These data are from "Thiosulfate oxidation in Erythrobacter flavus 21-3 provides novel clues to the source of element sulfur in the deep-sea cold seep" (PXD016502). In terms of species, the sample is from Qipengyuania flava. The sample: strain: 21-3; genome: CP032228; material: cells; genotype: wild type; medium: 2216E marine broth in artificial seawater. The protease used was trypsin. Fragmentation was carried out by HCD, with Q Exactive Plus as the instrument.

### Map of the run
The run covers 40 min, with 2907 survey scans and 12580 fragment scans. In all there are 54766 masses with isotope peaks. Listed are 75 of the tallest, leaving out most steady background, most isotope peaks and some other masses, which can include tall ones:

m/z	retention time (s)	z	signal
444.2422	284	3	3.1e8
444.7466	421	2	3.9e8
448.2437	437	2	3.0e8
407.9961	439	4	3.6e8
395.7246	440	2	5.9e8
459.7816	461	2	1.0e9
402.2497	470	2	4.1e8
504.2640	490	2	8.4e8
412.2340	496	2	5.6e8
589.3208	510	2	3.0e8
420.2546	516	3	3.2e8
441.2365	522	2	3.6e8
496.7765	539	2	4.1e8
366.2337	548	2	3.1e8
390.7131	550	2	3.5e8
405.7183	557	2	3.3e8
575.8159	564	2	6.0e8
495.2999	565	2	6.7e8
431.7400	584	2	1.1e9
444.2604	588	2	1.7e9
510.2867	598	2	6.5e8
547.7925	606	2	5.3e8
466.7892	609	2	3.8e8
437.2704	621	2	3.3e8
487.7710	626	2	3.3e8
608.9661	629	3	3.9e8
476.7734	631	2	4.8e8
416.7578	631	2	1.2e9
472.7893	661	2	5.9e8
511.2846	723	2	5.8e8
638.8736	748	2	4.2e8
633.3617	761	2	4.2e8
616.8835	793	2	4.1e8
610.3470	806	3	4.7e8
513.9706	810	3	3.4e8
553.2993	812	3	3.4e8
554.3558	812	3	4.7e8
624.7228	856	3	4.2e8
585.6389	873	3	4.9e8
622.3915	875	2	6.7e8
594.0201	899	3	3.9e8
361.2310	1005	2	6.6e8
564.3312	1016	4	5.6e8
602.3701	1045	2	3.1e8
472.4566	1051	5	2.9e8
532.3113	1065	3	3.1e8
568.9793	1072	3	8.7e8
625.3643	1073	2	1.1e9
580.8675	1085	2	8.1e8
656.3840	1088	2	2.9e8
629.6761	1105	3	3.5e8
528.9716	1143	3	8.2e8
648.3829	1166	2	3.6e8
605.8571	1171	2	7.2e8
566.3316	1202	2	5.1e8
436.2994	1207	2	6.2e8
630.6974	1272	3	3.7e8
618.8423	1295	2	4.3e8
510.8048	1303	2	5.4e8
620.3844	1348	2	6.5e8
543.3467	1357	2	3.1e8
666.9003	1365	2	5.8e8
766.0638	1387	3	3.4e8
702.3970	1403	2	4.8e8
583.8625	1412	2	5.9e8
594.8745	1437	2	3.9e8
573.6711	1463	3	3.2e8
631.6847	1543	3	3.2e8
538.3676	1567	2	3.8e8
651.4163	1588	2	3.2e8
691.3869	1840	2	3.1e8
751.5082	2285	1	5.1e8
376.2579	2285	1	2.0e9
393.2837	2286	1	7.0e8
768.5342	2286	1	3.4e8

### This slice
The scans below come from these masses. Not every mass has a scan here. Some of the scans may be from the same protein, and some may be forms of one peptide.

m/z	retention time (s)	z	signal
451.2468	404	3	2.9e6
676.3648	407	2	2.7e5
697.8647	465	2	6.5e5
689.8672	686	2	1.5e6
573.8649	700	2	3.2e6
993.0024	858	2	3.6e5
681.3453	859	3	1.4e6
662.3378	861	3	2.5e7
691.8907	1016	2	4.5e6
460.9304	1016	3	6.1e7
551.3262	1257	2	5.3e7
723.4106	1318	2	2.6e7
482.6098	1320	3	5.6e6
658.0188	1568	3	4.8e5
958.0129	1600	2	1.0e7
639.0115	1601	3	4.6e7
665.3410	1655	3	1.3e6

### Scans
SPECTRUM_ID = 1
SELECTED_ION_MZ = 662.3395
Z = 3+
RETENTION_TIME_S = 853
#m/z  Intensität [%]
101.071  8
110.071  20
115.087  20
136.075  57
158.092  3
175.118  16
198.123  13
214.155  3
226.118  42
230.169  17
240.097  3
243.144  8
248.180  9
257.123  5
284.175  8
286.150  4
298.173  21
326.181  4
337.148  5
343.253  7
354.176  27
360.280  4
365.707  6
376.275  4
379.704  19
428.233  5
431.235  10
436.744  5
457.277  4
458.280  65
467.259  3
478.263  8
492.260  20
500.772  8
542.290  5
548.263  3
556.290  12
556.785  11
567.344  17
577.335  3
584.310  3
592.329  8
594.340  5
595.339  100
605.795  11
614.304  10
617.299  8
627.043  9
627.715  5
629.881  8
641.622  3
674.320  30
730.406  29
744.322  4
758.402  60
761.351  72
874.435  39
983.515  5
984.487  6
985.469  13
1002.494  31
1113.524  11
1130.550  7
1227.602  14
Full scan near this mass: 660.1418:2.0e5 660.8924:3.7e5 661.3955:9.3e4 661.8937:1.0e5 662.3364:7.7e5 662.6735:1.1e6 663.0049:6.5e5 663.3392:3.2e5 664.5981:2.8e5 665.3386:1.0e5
Best hit: (+229.16)-LDHYPQQLSGGEQQR [confident, 99%]
Source protein: ABC transporter ATP-binding protein (D0Y83_13900, A0A5P6NE17, Qipengyuania flava)
Fragment annotation:
101.071 immonium Q
110.071 immonium H
136.075 immonium Y
158.092 y1-NH3+
175.118 y1+
198.123 PQ-CO internal
226.118 PQ internal
230.169 cleaved tag
257.123 QQ internal
286.150 y2-NH3+
298.173 b3++
343.253 b1+
354.176 PQQ internal
379.704 b4++
428.233 b5++
431.235 y3+
458.280 b2+
467.259 PQQL internal
492.260 b6++
556.290 b7++
567.344 a3+
595.339 b3+
605.795 y11-NH3++
614.304 y11++
617.299 y5+
674.320 y6+
730.406 a4+
744.322 y7-NH3+
758.402 b4+
761.351 y7+
874.435 y8+
983.515 b6+
984.487 y9-H2O+
985.469 y9-NH3+
1002.494 y9+
1113.524 y10-NH3+
1130.550 y10+
1227.602 y11+

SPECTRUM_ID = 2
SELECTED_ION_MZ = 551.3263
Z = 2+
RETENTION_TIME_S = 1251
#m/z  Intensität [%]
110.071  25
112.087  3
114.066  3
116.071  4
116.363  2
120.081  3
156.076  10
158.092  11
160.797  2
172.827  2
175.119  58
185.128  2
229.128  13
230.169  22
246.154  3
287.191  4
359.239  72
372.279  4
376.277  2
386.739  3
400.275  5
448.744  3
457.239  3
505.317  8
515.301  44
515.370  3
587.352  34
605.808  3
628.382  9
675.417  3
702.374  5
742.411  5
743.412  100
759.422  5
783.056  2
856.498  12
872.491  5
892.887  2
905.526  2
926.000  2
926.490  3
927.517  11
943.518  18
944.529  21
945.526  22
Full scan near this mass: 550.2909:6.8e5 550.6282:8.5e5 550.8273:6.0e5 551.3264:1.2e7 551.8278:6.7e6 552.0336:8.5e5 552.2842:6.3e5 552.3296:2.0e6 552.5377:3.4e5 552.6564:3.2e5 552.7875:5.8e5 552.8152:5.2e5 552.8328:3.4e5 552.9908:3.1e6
Best hit: (+229.16)-GIDLDIAR [confident, 99%]
Source protein: ABC transporter ATP-binding protein (D0Y83_13900, A0A5P6NE17, Qipengyuania flava)
Fragment annotation:
112.087 immonium R-NH3
158.092 y1-NH3+
175.119 y1+
185.128 IA internal
229.128 y2-NH3+
230.169 cleaved tag
246.154 y2+
287.191 b1+
359.239 y3+
372.279 a2+
400.275 b2+
457.239 y4-NH3+
515.301 b3+
587.352 y5+
628.382 b4+
702.374 y6+
743.412 b5+
856.498 b6+

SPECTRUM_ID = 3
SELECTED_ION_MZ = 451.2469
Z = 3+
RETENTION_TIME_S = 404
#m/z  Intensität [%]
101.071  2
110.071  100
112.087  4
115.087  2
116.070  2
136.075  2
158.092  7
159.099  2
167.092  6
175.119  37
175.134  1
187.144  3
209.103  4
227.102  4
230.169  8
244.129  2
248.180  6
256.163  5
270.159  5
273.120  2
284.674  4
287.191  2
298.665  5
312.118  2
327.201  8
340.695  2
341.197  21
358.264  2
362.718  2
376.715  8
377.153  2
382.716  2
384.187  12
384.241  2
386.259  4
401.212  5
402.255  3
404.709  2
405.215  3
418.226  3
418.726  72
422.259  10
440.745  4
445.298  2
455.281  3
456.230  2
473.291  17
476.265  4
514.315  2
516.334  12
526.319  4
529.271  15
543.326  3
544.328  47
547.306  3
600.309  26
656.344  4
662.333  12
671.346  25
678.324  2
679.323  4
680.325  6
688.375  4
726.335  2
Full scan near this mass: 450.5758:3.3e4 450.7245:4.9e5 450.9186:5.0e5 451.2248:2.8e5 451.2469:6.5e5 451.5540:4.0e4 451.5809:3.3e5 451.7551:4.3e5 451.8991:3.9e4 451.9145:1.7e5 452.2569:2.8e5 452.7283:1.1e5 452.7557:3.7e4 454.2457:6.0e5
Best hit: (+229.16)-GVSAHAAGAPER [confident, 99%]
Source protein: Amidohydrolase (D0Y83_02290, A0A5P6N884, Qipengyuania flava)
Fragment annotation:
110.071 immonium H
112.087 immonium R-NH3
158.092 y1-NH3+
175.119 y1+
209.103 AH internal
227.102 PE internal
230.169 cleaved tag
287.191 b1+
341.197 b5++
358.264 a2+
376.715 b6++
384.187 y3-NH3+
386.259 b2+
401.212 y3+
404.709 y8++
440.745 b8++
445.298 a3+
455.281 b3-H2O+
473.291 b3+
476.265 b9++
516.334 a4+
526.319 b4-H2O+
529.271 y5+
544.328 b4+
600.309 y6+
671.346 y7+

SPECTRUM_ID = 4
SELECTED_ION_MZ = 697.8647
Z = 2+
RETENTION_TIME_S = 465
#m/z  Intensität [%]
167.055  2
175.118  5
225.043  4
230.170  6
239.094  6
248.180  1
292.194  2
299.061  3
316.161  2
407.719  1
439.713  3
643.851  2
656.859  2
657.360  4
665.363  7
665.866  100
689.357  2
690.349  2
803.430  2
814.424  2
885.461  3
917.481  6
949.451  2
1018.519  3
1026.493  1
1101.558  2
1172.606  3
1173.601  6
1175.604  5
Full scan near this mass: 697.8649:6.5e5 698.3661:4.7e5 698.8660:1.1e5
Best hit: (+229.16)-M(+15.99)TNSQAAISAR [fairly confident, 90%]
Source protein: ABC transporter ATP-binding protein (D0Y83_13900, A0A5P6NE17, Qipengyuania flava)
Fragment annotation:
175.118 y1+
230.170 cleaved tag
316.161 y3-NH3+
665.866 parent-CH4SO++
803.430 y8+
814.424 b6-CH4SO+
885.461 b7-CH4SO+
917.481 y9+
949.451 b7+
1018.519 y10+

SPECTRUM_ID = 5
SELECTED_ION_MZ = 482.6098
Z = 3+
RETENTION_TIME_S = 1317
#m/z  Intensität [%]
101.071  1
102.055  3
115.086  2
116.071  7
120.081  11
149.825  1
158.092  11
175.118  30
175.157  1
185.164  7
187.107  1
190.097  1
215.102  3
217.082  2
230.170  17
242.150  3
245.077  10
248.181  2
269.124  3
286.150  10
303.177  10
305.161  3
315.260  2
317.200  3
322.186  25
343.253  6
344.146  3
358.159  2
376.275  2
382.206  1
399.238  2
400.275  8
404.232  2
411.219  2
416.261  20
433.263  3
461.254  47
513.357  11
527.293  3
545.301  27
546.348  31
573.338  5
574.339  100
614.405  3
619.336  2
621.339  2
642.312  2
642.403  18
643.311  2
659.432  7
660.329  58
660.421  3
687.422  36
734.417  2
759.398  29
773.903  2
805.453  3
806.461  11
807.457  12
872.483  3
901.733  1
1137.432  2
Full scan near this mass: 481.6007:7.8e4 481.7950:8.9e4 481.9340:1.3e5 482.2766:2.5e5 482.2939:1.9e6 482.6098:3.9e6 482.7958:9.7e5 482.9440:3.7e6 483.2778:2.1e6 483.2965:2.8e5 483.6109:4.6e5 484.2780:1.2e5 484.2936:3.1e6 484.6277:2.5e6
Best hit: (+229.16)-SSGLLVDELQR [confident, 99%]
Source protein: Amidohydrolase (D0Y83_02290, A0A5P6N884, Qipengyuania flava)
Fragment annotation:
101.071 immonium Q
102.055 immonium E
158.092 y1-NH3+
175.118 y1+
187.107 VD-CO internal
215.102 VD internal
217.082 DE-CO internal
230.170 cleaved tag
242.150 LQ internal
245.077 DE internal
286.150 y2-NH3+
303.177 y2+
317.200 b1+
344.146 VDE internal
358.159 DEL internal
399.238 y3-NH3+
404.232 b2+
416.261 y3+
433.263 a3+
461.254 b3+
527.293 y4-H2O+
545.301 y4+
574.339 b4+
659.432 a5+
660.329 y5+
687.422 b5+
759.398 y6+
872.483 y7+

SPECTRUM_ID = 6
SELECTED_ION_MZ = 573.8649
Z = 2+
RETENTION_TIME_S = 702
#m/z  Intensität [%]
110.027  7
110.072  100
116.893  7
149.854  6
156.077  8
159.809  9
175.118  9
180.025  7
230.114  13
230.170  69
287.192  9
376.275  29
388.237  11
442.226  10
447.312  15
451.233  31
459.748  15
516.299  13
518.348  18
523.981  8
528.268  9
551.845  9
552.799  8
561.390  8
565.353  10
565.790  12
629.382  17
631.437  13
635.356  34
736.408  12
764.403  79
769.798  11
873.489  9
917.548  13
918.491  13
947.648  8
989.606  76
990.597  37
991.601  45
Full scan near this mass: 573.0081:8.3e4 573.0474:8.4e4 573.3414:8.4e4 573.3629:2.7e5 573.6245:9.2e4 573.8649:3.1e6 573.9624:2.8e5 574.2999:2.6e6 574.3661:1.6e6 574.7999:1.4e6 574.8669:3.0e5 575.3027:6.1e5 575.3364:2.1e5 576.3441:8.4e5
Best hit: (+229.16)-GTQLAAK(+229.16) [confident, 99%]
Source protein: Amidohydrolase (D0Y83_02290, A0A5P6N884, Qipengyuania flava)
Fragment annotation:
230.170 cleaved tag
287.192 b1+
376.275 y1+
388.237 b2+
447.312 y2+
516.299 b3+
518.348 y3+
565.353 parent-NH3++
629.382 b4+
631.437 y4+

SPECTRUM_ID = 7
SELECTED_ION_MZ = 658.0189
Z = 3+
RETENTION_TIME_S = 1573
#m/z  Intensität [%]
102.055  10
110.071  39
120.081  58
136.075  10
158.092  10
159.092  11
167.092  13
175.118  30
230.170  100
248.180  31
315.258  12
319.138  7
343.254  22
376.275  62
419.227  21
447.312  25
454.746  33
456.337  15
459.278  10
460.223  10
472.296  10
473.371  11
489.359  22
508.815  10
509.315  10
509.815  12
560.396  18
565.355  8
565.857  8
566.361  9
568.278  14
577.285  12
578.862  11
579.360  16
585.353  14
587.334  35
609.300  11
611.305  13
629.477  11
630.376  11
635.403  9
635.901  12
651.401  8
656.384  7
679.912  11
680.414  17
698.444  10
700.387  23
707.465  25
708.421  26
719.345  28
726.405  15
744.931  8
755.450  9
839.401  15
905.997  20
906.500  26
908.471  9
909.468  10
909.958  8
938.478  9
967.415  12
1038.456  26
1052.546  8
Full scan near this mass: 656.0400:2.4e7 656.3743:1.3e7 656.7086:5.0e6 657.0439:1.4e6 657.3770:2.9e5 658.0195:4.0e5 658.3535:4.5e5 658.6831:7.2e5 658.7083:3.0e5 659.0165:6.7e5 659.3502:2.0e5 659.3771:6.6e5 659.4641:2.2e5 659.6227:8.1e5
Best hit: (+229.16)-TYGD(+57.02)DEAILGGFAK(+229.16) [doubtful, 15%] / (+229.16)-TYGDD(+57.02)EAILGGFAK(+229.16) [doubtful, 15%] / (+229.16)-TYGDDE(+57.02)AILGGFAK(+229.16) [doubtful, 10%] / another sequence or form [tentative, 60%]
The fragments leave the site open.
Source protein: Acetyl-coenzyme A carboxylase carboxyl transferase subunit alpha (accA, A0A5P6NBT6, Qipengyuania flava), if the peptide is right
Fragment annotation for the leading candidate:
102.055 immonium E
120.081 immonium F
136.075 immonium Y
230.170 cleaved tag
376.275 y1+
447.312 y2+
651.401 y4+
708.421 y5+
967.415 b6+
1038.456 b7+

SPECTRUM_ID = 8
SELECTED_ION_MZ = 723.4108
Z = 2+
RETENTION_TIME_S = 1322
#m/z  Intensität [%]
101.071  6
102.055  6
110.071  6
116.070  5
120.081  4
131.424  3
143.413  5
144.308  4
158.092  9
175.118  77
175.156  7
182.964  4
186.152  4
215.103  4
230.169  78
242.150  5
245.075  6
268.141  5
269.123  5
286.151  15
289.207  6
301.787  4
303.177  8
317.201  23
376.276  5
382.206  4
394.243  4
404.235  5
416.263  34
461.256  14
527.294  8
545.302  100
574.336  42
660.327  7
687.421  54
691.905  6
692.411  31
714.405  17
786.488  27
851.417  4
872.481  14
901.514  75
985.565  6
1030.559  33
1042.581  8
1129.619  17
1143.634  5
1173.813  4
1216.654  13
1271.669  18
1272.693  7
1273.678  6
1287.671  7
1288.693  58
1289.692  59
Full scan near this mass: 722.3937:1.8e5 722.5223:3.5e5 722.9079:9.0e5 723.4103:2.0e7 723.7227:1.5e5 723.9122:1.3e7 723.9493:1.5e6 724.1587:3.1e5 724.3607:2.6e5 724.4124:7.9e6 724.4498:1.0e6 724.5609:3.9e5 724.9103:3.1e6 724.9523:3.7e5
Same neutral mass as scan 5, in a different charge state and at about the same time. Shared peaks include scan 5's b4+, b5+, y1+, y2+, y3+, y4+, y5+ and y7+.
Best hit: (+229.16)-SSGLLVDELQR [confident, 99%]
Source protein: Amidohydrolase (D0Y83_02290, A0A5P6N884, Qipengyuania flava)
Fragment annotation:
101.071 immonium Q
102.055 immonium E
158.092 y1-NH3+
175.118 y1+
215.103 VD internal
230.169 cleaved tag
242.150 LQ internal
245.075 DE internal
286.151 y2-NH3+
289.207 a1+
303.177 y2+
317.201 b1+
404.235 b2+
416.263 y3+
461.256 b3+
527.294 y4-H2O+
545.302 y4+
574.336 b4+
660.327 y5+
687.421 b5+
714.405 parent-H2O++
786.488 b6+
872.481 y7+
901.514 b7+
985.565 y8+
1030.559 b8+
1042.581 y9+
1129.619 y10+
1143.634 b9+

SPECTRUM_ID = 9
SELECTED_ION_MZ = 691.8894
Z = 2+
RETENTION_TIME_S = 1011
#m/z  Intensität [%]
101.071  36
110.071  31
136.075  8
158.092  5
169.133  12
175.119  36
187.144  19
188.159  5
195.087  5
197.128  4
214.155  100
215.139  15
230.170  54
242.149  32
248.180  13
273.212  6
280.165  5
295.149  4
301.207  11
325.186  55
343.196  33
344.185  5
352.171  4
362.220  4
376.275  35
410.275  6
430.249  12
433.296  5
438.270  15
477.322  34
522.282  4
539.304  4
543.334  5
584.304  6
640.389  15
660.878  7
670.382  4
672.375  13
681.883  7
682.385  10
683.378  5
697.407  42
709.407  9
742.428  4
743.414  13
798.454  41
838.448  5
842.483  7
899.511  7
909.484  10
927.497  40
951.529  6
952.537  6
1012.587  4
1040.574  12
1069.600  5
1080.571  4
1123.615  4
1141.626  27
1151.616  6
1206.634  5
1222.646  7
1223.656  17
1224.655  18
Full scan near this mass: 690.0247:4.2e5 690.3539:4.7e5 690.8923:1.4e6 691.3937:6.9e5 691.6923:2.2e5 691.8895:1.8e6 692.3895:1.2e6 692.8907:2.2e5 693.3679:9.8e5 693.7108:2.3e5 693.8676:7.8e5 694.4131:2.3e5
Best hit: (+229.16)-AELEAVGLGHR at M+2 [fairly confident, 90%]
Source protein: ABC transporter ATP-binding protein (D0Y83_13900, A0A5P6NE17, Qipengyuania flava)
Fragment annotation:
110.071 immonium H
158.092 y1-NH3+
175.119 y1+
230.170 cleaved tag
273.212 a1+
295.149 y2-NH3+
301.207 b1+
352.171 y3-NH3+
430.249 b2+
522.282 y5-NH3+
539.304 y5+
543.334 b3+
672.375 b4+
681.883 parent-H2O++
682.385 parent-NH3++
709.407 y7+
743.414 b5+
838.448 y8+
842.483 b6+
899.511 b7+
951.529 y9+
952.537 y9+ M+1
1012.587 b8+
1069.600 b9+
1080.571 y10+

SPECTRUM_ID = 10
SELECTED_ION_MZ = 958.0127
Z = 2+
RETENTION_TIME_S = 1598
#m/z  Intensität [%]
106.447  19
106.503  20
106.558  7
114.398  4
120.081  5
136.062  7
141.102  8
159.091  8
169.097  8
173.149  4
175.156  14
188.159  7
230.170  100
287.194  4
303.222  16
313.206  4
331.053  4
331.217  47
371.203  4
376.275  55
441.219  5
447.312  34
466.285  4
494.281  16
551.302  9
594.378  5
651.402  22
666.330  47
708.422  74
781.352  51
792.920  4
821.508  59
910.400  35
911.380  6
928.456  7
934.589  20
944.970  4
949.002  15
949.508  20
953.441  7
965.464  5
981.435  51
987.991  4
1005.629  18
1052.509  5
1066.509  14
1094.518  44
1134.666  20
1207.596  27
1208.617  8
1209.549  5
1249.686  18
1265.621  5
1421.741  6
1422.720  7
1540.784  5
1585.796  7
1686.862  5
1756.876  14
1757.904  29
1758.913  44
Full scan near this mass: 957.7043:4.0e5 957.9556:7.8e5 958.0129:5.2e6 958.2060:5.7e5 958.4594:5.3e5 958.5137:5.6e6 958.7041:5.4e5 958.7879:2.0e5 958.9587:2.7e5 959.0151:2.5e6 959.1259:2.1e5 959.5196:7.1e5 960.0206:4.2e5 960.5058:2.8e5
Best hit: (+229.16)-TYGDDEAILGGFAK(+229.16) [confident, 99%]
Source protein: Acetyl-coenzyme A carboxylase carboxyl transferase subunit alpha (accA, A0A5P6NBT6, Qipengyuania flava)
Fragment annotation:
120.081 immonium F
230.170 cleaved tag
303.222 a1+
331.217 b1+
376.275 y1+
447.312 y2+
466.285 a2+
494.281 b2+
551.302 b3+
594.378 y3+
651.402 y4+
666.330 b4+
708.422 y5+
781.352 b5+
821.508 y6+
910.400 b6+
934.589 y7+
949.002 parent-H2O++
949.508 parent-NH3++
953.441 a7+
981.435 b7+
1005.629 y8+
1094.518 b8+
1134.666 y9+
1207.596 b9+
1249.686 y10+
1421.741 y12+

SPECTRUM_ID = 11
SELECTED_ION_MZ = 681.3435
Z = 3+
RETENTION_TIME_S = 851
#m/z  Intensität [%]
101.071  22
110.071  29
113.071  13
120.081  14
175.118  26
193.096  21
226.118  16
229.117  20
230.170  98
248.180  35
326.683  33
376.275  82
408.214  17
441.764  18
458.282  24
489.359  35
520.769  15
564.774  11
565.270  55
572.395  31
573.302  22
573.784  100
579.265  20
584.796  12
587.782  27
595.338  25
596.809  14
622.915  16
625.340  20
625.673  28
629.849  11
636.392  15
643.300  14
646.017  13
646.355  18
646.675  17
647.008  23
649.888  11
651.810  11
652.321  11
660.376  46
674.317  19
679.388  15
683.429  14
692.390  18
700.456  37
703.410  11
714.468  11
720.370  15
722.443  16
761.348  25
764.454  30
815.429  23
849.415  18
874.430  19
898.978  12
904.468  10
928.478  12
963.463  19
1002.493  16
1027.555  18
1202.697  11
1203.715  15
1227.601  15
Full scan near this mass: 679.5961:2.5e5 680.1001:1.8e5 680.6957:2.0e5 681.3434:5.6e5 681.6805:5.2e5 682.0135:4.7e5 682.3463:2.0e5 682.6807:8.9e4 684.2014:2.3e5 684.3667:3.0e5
Compared with scan 1, the neutral mass is about 57.01 Da heavier. Shared peaks include that scan's b2+, y1+, y6+, y7+, y8+, y9+ and y11+. Shifted by that mass, divided by the ion's charge: scan 1's b3++ to 326.683, b4+ to 815.429, b4++ to 408.214, b6++ to 520.769, b7++ to 584.796.
Best hit: (+229.16)-LDH(+57.02)YPQQLSGGEQQR [leaning, 65%] / another sequence or form [doubtful, 35%]
Source protein: ABC transporter ATP-binding protein (D0Y83_13900, A0A5P6NE17, Qipengyuania flava), if the peptide is right
Fragment annotation:
101.071 immonium Q
110.071 immonium H
175.118 y1+
230.170 cleaved tag
326.683 b3++
408.214 b4++
458.282 b2+
520.769 b6++
584.796 b7++
674.317 y6+
761.348 y7+
815.429 b4+
874.430 y8+
1002.493 y9+
1227.601 y11+

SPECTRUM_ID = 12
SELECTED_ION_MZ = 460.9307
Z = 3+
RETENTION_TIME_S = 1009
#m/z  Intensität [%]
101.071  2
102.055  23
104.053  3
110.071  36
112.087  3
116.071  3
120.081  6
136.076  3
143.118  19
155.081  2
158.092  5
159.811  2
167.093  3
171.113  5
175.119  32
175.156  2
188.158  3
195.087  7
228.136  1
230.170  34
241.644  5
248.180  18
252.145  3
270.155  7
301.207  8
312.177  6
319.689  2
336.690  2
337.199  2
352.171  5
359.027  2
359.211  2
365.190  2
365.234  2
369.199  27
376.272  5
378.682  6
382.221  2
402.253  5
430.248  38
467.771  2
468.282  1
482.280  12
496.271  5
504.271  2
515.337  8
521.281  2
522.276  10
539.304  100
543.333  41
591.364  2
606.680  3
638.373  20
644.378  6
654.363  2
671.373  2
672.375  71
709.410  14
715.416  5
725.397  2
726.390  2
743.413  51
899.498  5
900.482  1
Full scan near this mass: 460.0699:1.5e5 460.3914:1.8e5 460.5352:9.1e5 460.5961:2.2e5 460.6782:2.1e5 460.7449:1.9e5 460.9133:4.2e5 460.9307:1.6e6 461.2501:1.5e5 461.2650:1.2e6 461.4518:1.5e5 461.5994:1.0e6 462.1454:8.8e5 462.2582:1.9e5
Best hit: (+229.16)-AELEAVGLGHR [confident, 99%]
Source protein: ABC transporter ATP-binding protein (D0Y83_13900, A0A5P6NE17, Qipengyuania flava)
Fragment annotation:
102.055 immonium E
110.071 immonium H
112.087 immonium R-NH3
143.118 AV-CO internal
158.092 y1-NH3+
167.093 GH-CO internal
171.113 AV internal
175.119 y1+
195.087 GH internal
228.136 AVG internal
230.170 cleaved tag
241.644 y4++
270.155 y5++
301.207 b1+
312.177 y2+
319.689 y6++
352.171 y3-NH3+
365.190 GLGH internal
369.199 y3+
402.253 a2+
430.248 b2+
482.280 y4+
515.337 a3+
522.276 y5-NH3+
539.304 y5+
543.333 b3+
638.373 y6+
644.378 a4+
654.363 b4-H2O+
672.375 b4+
709.410 y7+
715.416 a5+
725.397 b5-H2O+
743.413 b5+
899.498 b7+

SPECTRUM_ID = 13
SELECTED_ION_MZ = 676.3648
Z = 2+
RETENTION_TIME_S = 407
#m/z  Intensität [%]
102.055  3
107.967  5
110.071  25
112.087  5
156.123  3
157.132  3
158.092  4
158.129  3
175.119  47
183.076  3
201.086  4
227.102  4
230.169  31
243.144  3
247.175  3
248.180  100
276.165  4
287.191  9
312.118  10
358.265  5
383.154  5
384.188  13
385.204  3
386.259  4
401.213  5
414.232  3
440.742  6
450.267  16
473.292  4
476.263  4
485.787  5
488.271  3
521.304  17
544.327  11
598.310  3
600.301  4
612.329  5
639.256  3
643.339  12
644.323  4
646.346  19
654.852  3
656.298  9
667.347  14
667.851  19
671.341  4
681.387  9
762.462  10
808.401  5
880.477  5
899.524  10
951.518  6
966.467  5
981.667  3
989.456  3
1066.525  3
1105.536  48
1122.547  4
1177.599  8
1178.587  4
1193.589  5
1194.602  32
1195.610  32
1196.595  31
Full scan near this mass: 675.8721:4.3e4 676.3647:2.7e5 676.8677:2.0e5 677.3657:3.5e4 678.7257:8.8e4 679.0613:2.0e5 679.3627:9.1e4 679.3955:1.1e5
Same neutral mass as scan 3, at another charge and at about the same time. The peaks in common include scan 3's b3+, b4+, b8++, b9++, y1+, y3+, y6+ and y7+.
Best hit: (+229.16)-GVSAHAAGAPER [confident, 99%]
Source protein: Amidohydrolase (D0Y83_02290, A0A5P6N884, Qipengyuania flava)
Fragment annotation:
102.055 immonium E
110.071 immonium H
112.087 immonium R-NH3
158.092 y1-NH3+
175.119 y1+
230.169 cleaved tag
287.191 b1+
358.265 a2+
384.188 y3-NH3+
386.259 b2+
401.213 y3+
440.742 b8++
473.292 b3+
476.263 b9++
544.327 b4+
600.301 y6+
667.851 parent-NH3++
671.341 y7+
681.387 b5+
808.401 y8+
880.477 b8+
951.518 b9+
966.467 y10+
1177.599 b11+

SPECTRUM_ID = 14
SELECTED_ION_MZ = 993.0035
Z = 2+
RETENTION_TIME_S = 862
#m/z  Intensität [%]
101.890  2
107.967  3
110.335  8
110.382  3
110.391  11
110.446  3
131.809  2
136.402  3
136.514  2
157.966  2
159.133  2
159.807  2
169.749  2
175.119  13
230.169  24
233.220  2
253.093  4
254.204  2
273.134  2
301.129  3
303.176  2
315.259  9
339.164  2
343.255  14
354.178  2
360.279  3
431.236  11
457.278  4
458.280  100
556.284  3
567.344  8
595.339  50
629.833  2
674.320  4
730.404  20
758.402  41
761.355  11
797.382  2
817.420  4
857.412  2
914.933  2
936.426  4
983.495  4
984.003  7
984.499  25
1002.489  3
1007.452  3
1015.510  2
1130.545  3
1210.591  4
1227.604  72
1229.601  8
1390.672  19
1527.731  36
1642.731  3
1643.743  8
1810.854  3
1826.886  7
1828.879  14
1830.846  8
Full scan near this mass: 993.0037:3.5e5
Same neutral mass as scan 1, at another charge and at about the same time. Shared peaks include scan 1's b7++, y1+, y3+, y6+, y7+, y9+, y10+ and y11+.
Best hit: (+229.16)-LDHYPQQLSGGEQQR [confident, 99%]
Source protein: ABC transporter ATP-binding protein (D0Y83_13900, A0A5P6NE17, Qipengyuania flava)
Fragment annotation:
175.119 y1+
230.169 cleaved tag
253.093 DH internal
273.134 HY-CO internal
301.129 HY internal
303.176 y2+
315.259 a1+
343.255 b1+
354.178 PQQ internal
431.236 y3+
458.280 b2+
556.284 b7++
567.344 a3+
595.339 b3+
674.320 y6+
730.404 a4+
758.402 b4+
761.355 y7+
857.412 y8-NH3+
983.495 b6+
984.003 parent-H2O++
984.499 parent-NH3++
1002.489 y9+
1130.545 y10+
1210.591 y11-NH3+
1227.604 y11+
1390.672 y12+
1527.731 y13+
1642.731 y14+

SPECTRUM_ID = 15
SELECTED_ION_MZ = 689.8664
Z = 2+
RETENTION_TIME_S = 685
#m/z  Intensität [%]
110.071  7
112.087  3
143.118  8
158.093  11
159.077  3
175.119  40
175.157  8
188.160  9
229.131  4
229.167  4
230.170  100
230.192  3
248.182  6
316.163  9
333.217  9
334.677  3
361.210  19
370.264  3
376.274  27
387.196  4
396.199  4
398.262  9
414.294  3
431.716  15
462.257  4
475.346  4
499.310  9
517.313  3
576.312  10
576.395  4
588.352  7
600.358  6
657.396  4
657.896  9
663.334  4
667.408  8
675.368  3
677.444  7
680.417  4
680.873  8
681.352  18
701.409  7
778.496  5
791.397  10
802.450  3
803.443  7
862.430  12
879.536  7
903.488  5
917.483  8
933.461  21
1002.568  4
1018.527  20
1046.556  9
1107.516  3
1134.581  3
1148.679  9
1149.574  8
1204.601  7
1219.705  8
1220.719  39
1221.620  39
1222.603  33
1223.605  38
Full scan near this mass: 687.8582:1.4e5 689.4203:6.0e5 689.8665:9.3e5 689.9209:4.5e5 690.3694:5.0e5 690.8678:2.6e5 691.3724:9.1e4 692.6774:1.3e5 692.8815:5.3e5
Against scan 4, the neutral mass is about 16.00 Da lighter. The peaks in common include scan 4's y1+, y8+, y9+ and y10+. Moved by the same mass: scan 4's b7+ to 933.461.
Best hit: (+229.16)-MTNSQAAISAR [confident, 99%]
Source protein: ABC transporter ATP-binding protein (D0Y83_13900, A0A5P6NE17, Qipengyuania flava)
Fragment annotation:
112.087 immonium R-NH3
158.093 y1-NH3+
175.119 y1+
229.131 y2-NH3+
230.170 cleaved tag
316.163 y3-NH3+
333.217 a1+
361.210 b1+
462.257 b2+
517.313 y5+
576.312 b3+
588.352 y6+
663.334 b4+
680.873 parent-H2O++
681.352 parent-NH3++
791.397 b5+
803.443 y8+
862.430 b6+
917.483 y9+
933.461 b7+
1018.527 y10+
1046.556 b8+
1204.601 b10+

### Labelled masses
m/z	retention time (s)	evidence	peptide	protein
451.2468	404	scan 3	(+229.16)-GVSAHAAGAPER	Amidohydrolase (A0A5P6N884)
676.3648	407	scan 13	(+229.16)-GVSAHAAGAPER	Amidohydrolase (A0A5P6N884)
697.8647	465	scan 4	(+229.16)-M(+15.99)TNSQAAISAR	ABC transporter ATP-binding protein (A0A5P6NE17)
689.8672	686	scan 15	(+229.16)-MTNSQAAISAR	ABC transporter ATP-binding protein (A0A5P6NE17)
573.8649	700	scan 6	(+229.16)-GTQLAAK(+229.16)	Amidohydrolase (A0A5P6N884)
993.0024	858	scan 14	(+229.16)-LDHYPQQLSGGEQQR	ABC transporter ATP-binding protein (A0A5P6NE17)
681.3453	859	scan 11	(+229.16)-LDH(+57.02)YPQQLSGGEQQR (uncertain)	ABC transporter ATP-binding protein (A0A5P6NE17), if the peptide is right
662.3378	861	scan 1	(+229.16)-LDHYPQQLSGGEQQR	ABC transporter ATP-binding protein (A0A5P6NE17)
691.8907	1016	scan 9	(+229.16)-AELEAVGLGHR at M+2	ABC transporter ATP-binding protein (A0A5P6NE17)
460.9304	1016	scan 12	(+229.16)-AELEAVGLGHR	ABC transporter ATP-binding protein (A0A5P6NE17)
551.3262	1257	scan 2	(+229.16)-GIDLDIAR	ABC transporter ATP-binding protein (A0A5P6NE17)
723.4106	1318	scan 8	(+229.16)-SSGLLVDELQR	Amidohydrolase (A0A5P6N884)
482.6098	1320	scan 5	(+229.16)-SSGLLVDELQR	Amidohydrolase (A0A5P6N884)
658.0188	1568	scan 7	(+229.16)-TYGD(+57.02)DEAILGGFAK(+229.16) (only a guess)	accA, if the peptide is right
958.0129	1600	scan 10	(+229.16)-TYGDDEAILGGFAK(+229.16)	accA
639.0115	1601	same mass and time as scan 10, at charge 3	(+229.16)-TYGDDEAILGGFAK(+229.16)	accA
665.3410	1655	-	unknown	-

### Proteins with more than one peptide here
- Scans 1, 2, 4, 9, 12, 14 and 15: 4 peptides of ABC transporter ATP-binding protein (D0Y83_13900, A0A5P6NE17, Qipengyuania flava). These scans cover residues 1-11, 29-36 and 128-153 of its 229 residues. Scan 11 may belong here too.
- Scans 3, 5, 6, 8 and 13: 3 peptides of Amidohydrolase (D0Y83_02290, A0A5P6N884, Qipengyuania flava). These scans cover residues 56-66, 211-222 and 419-425 of its 473 residues.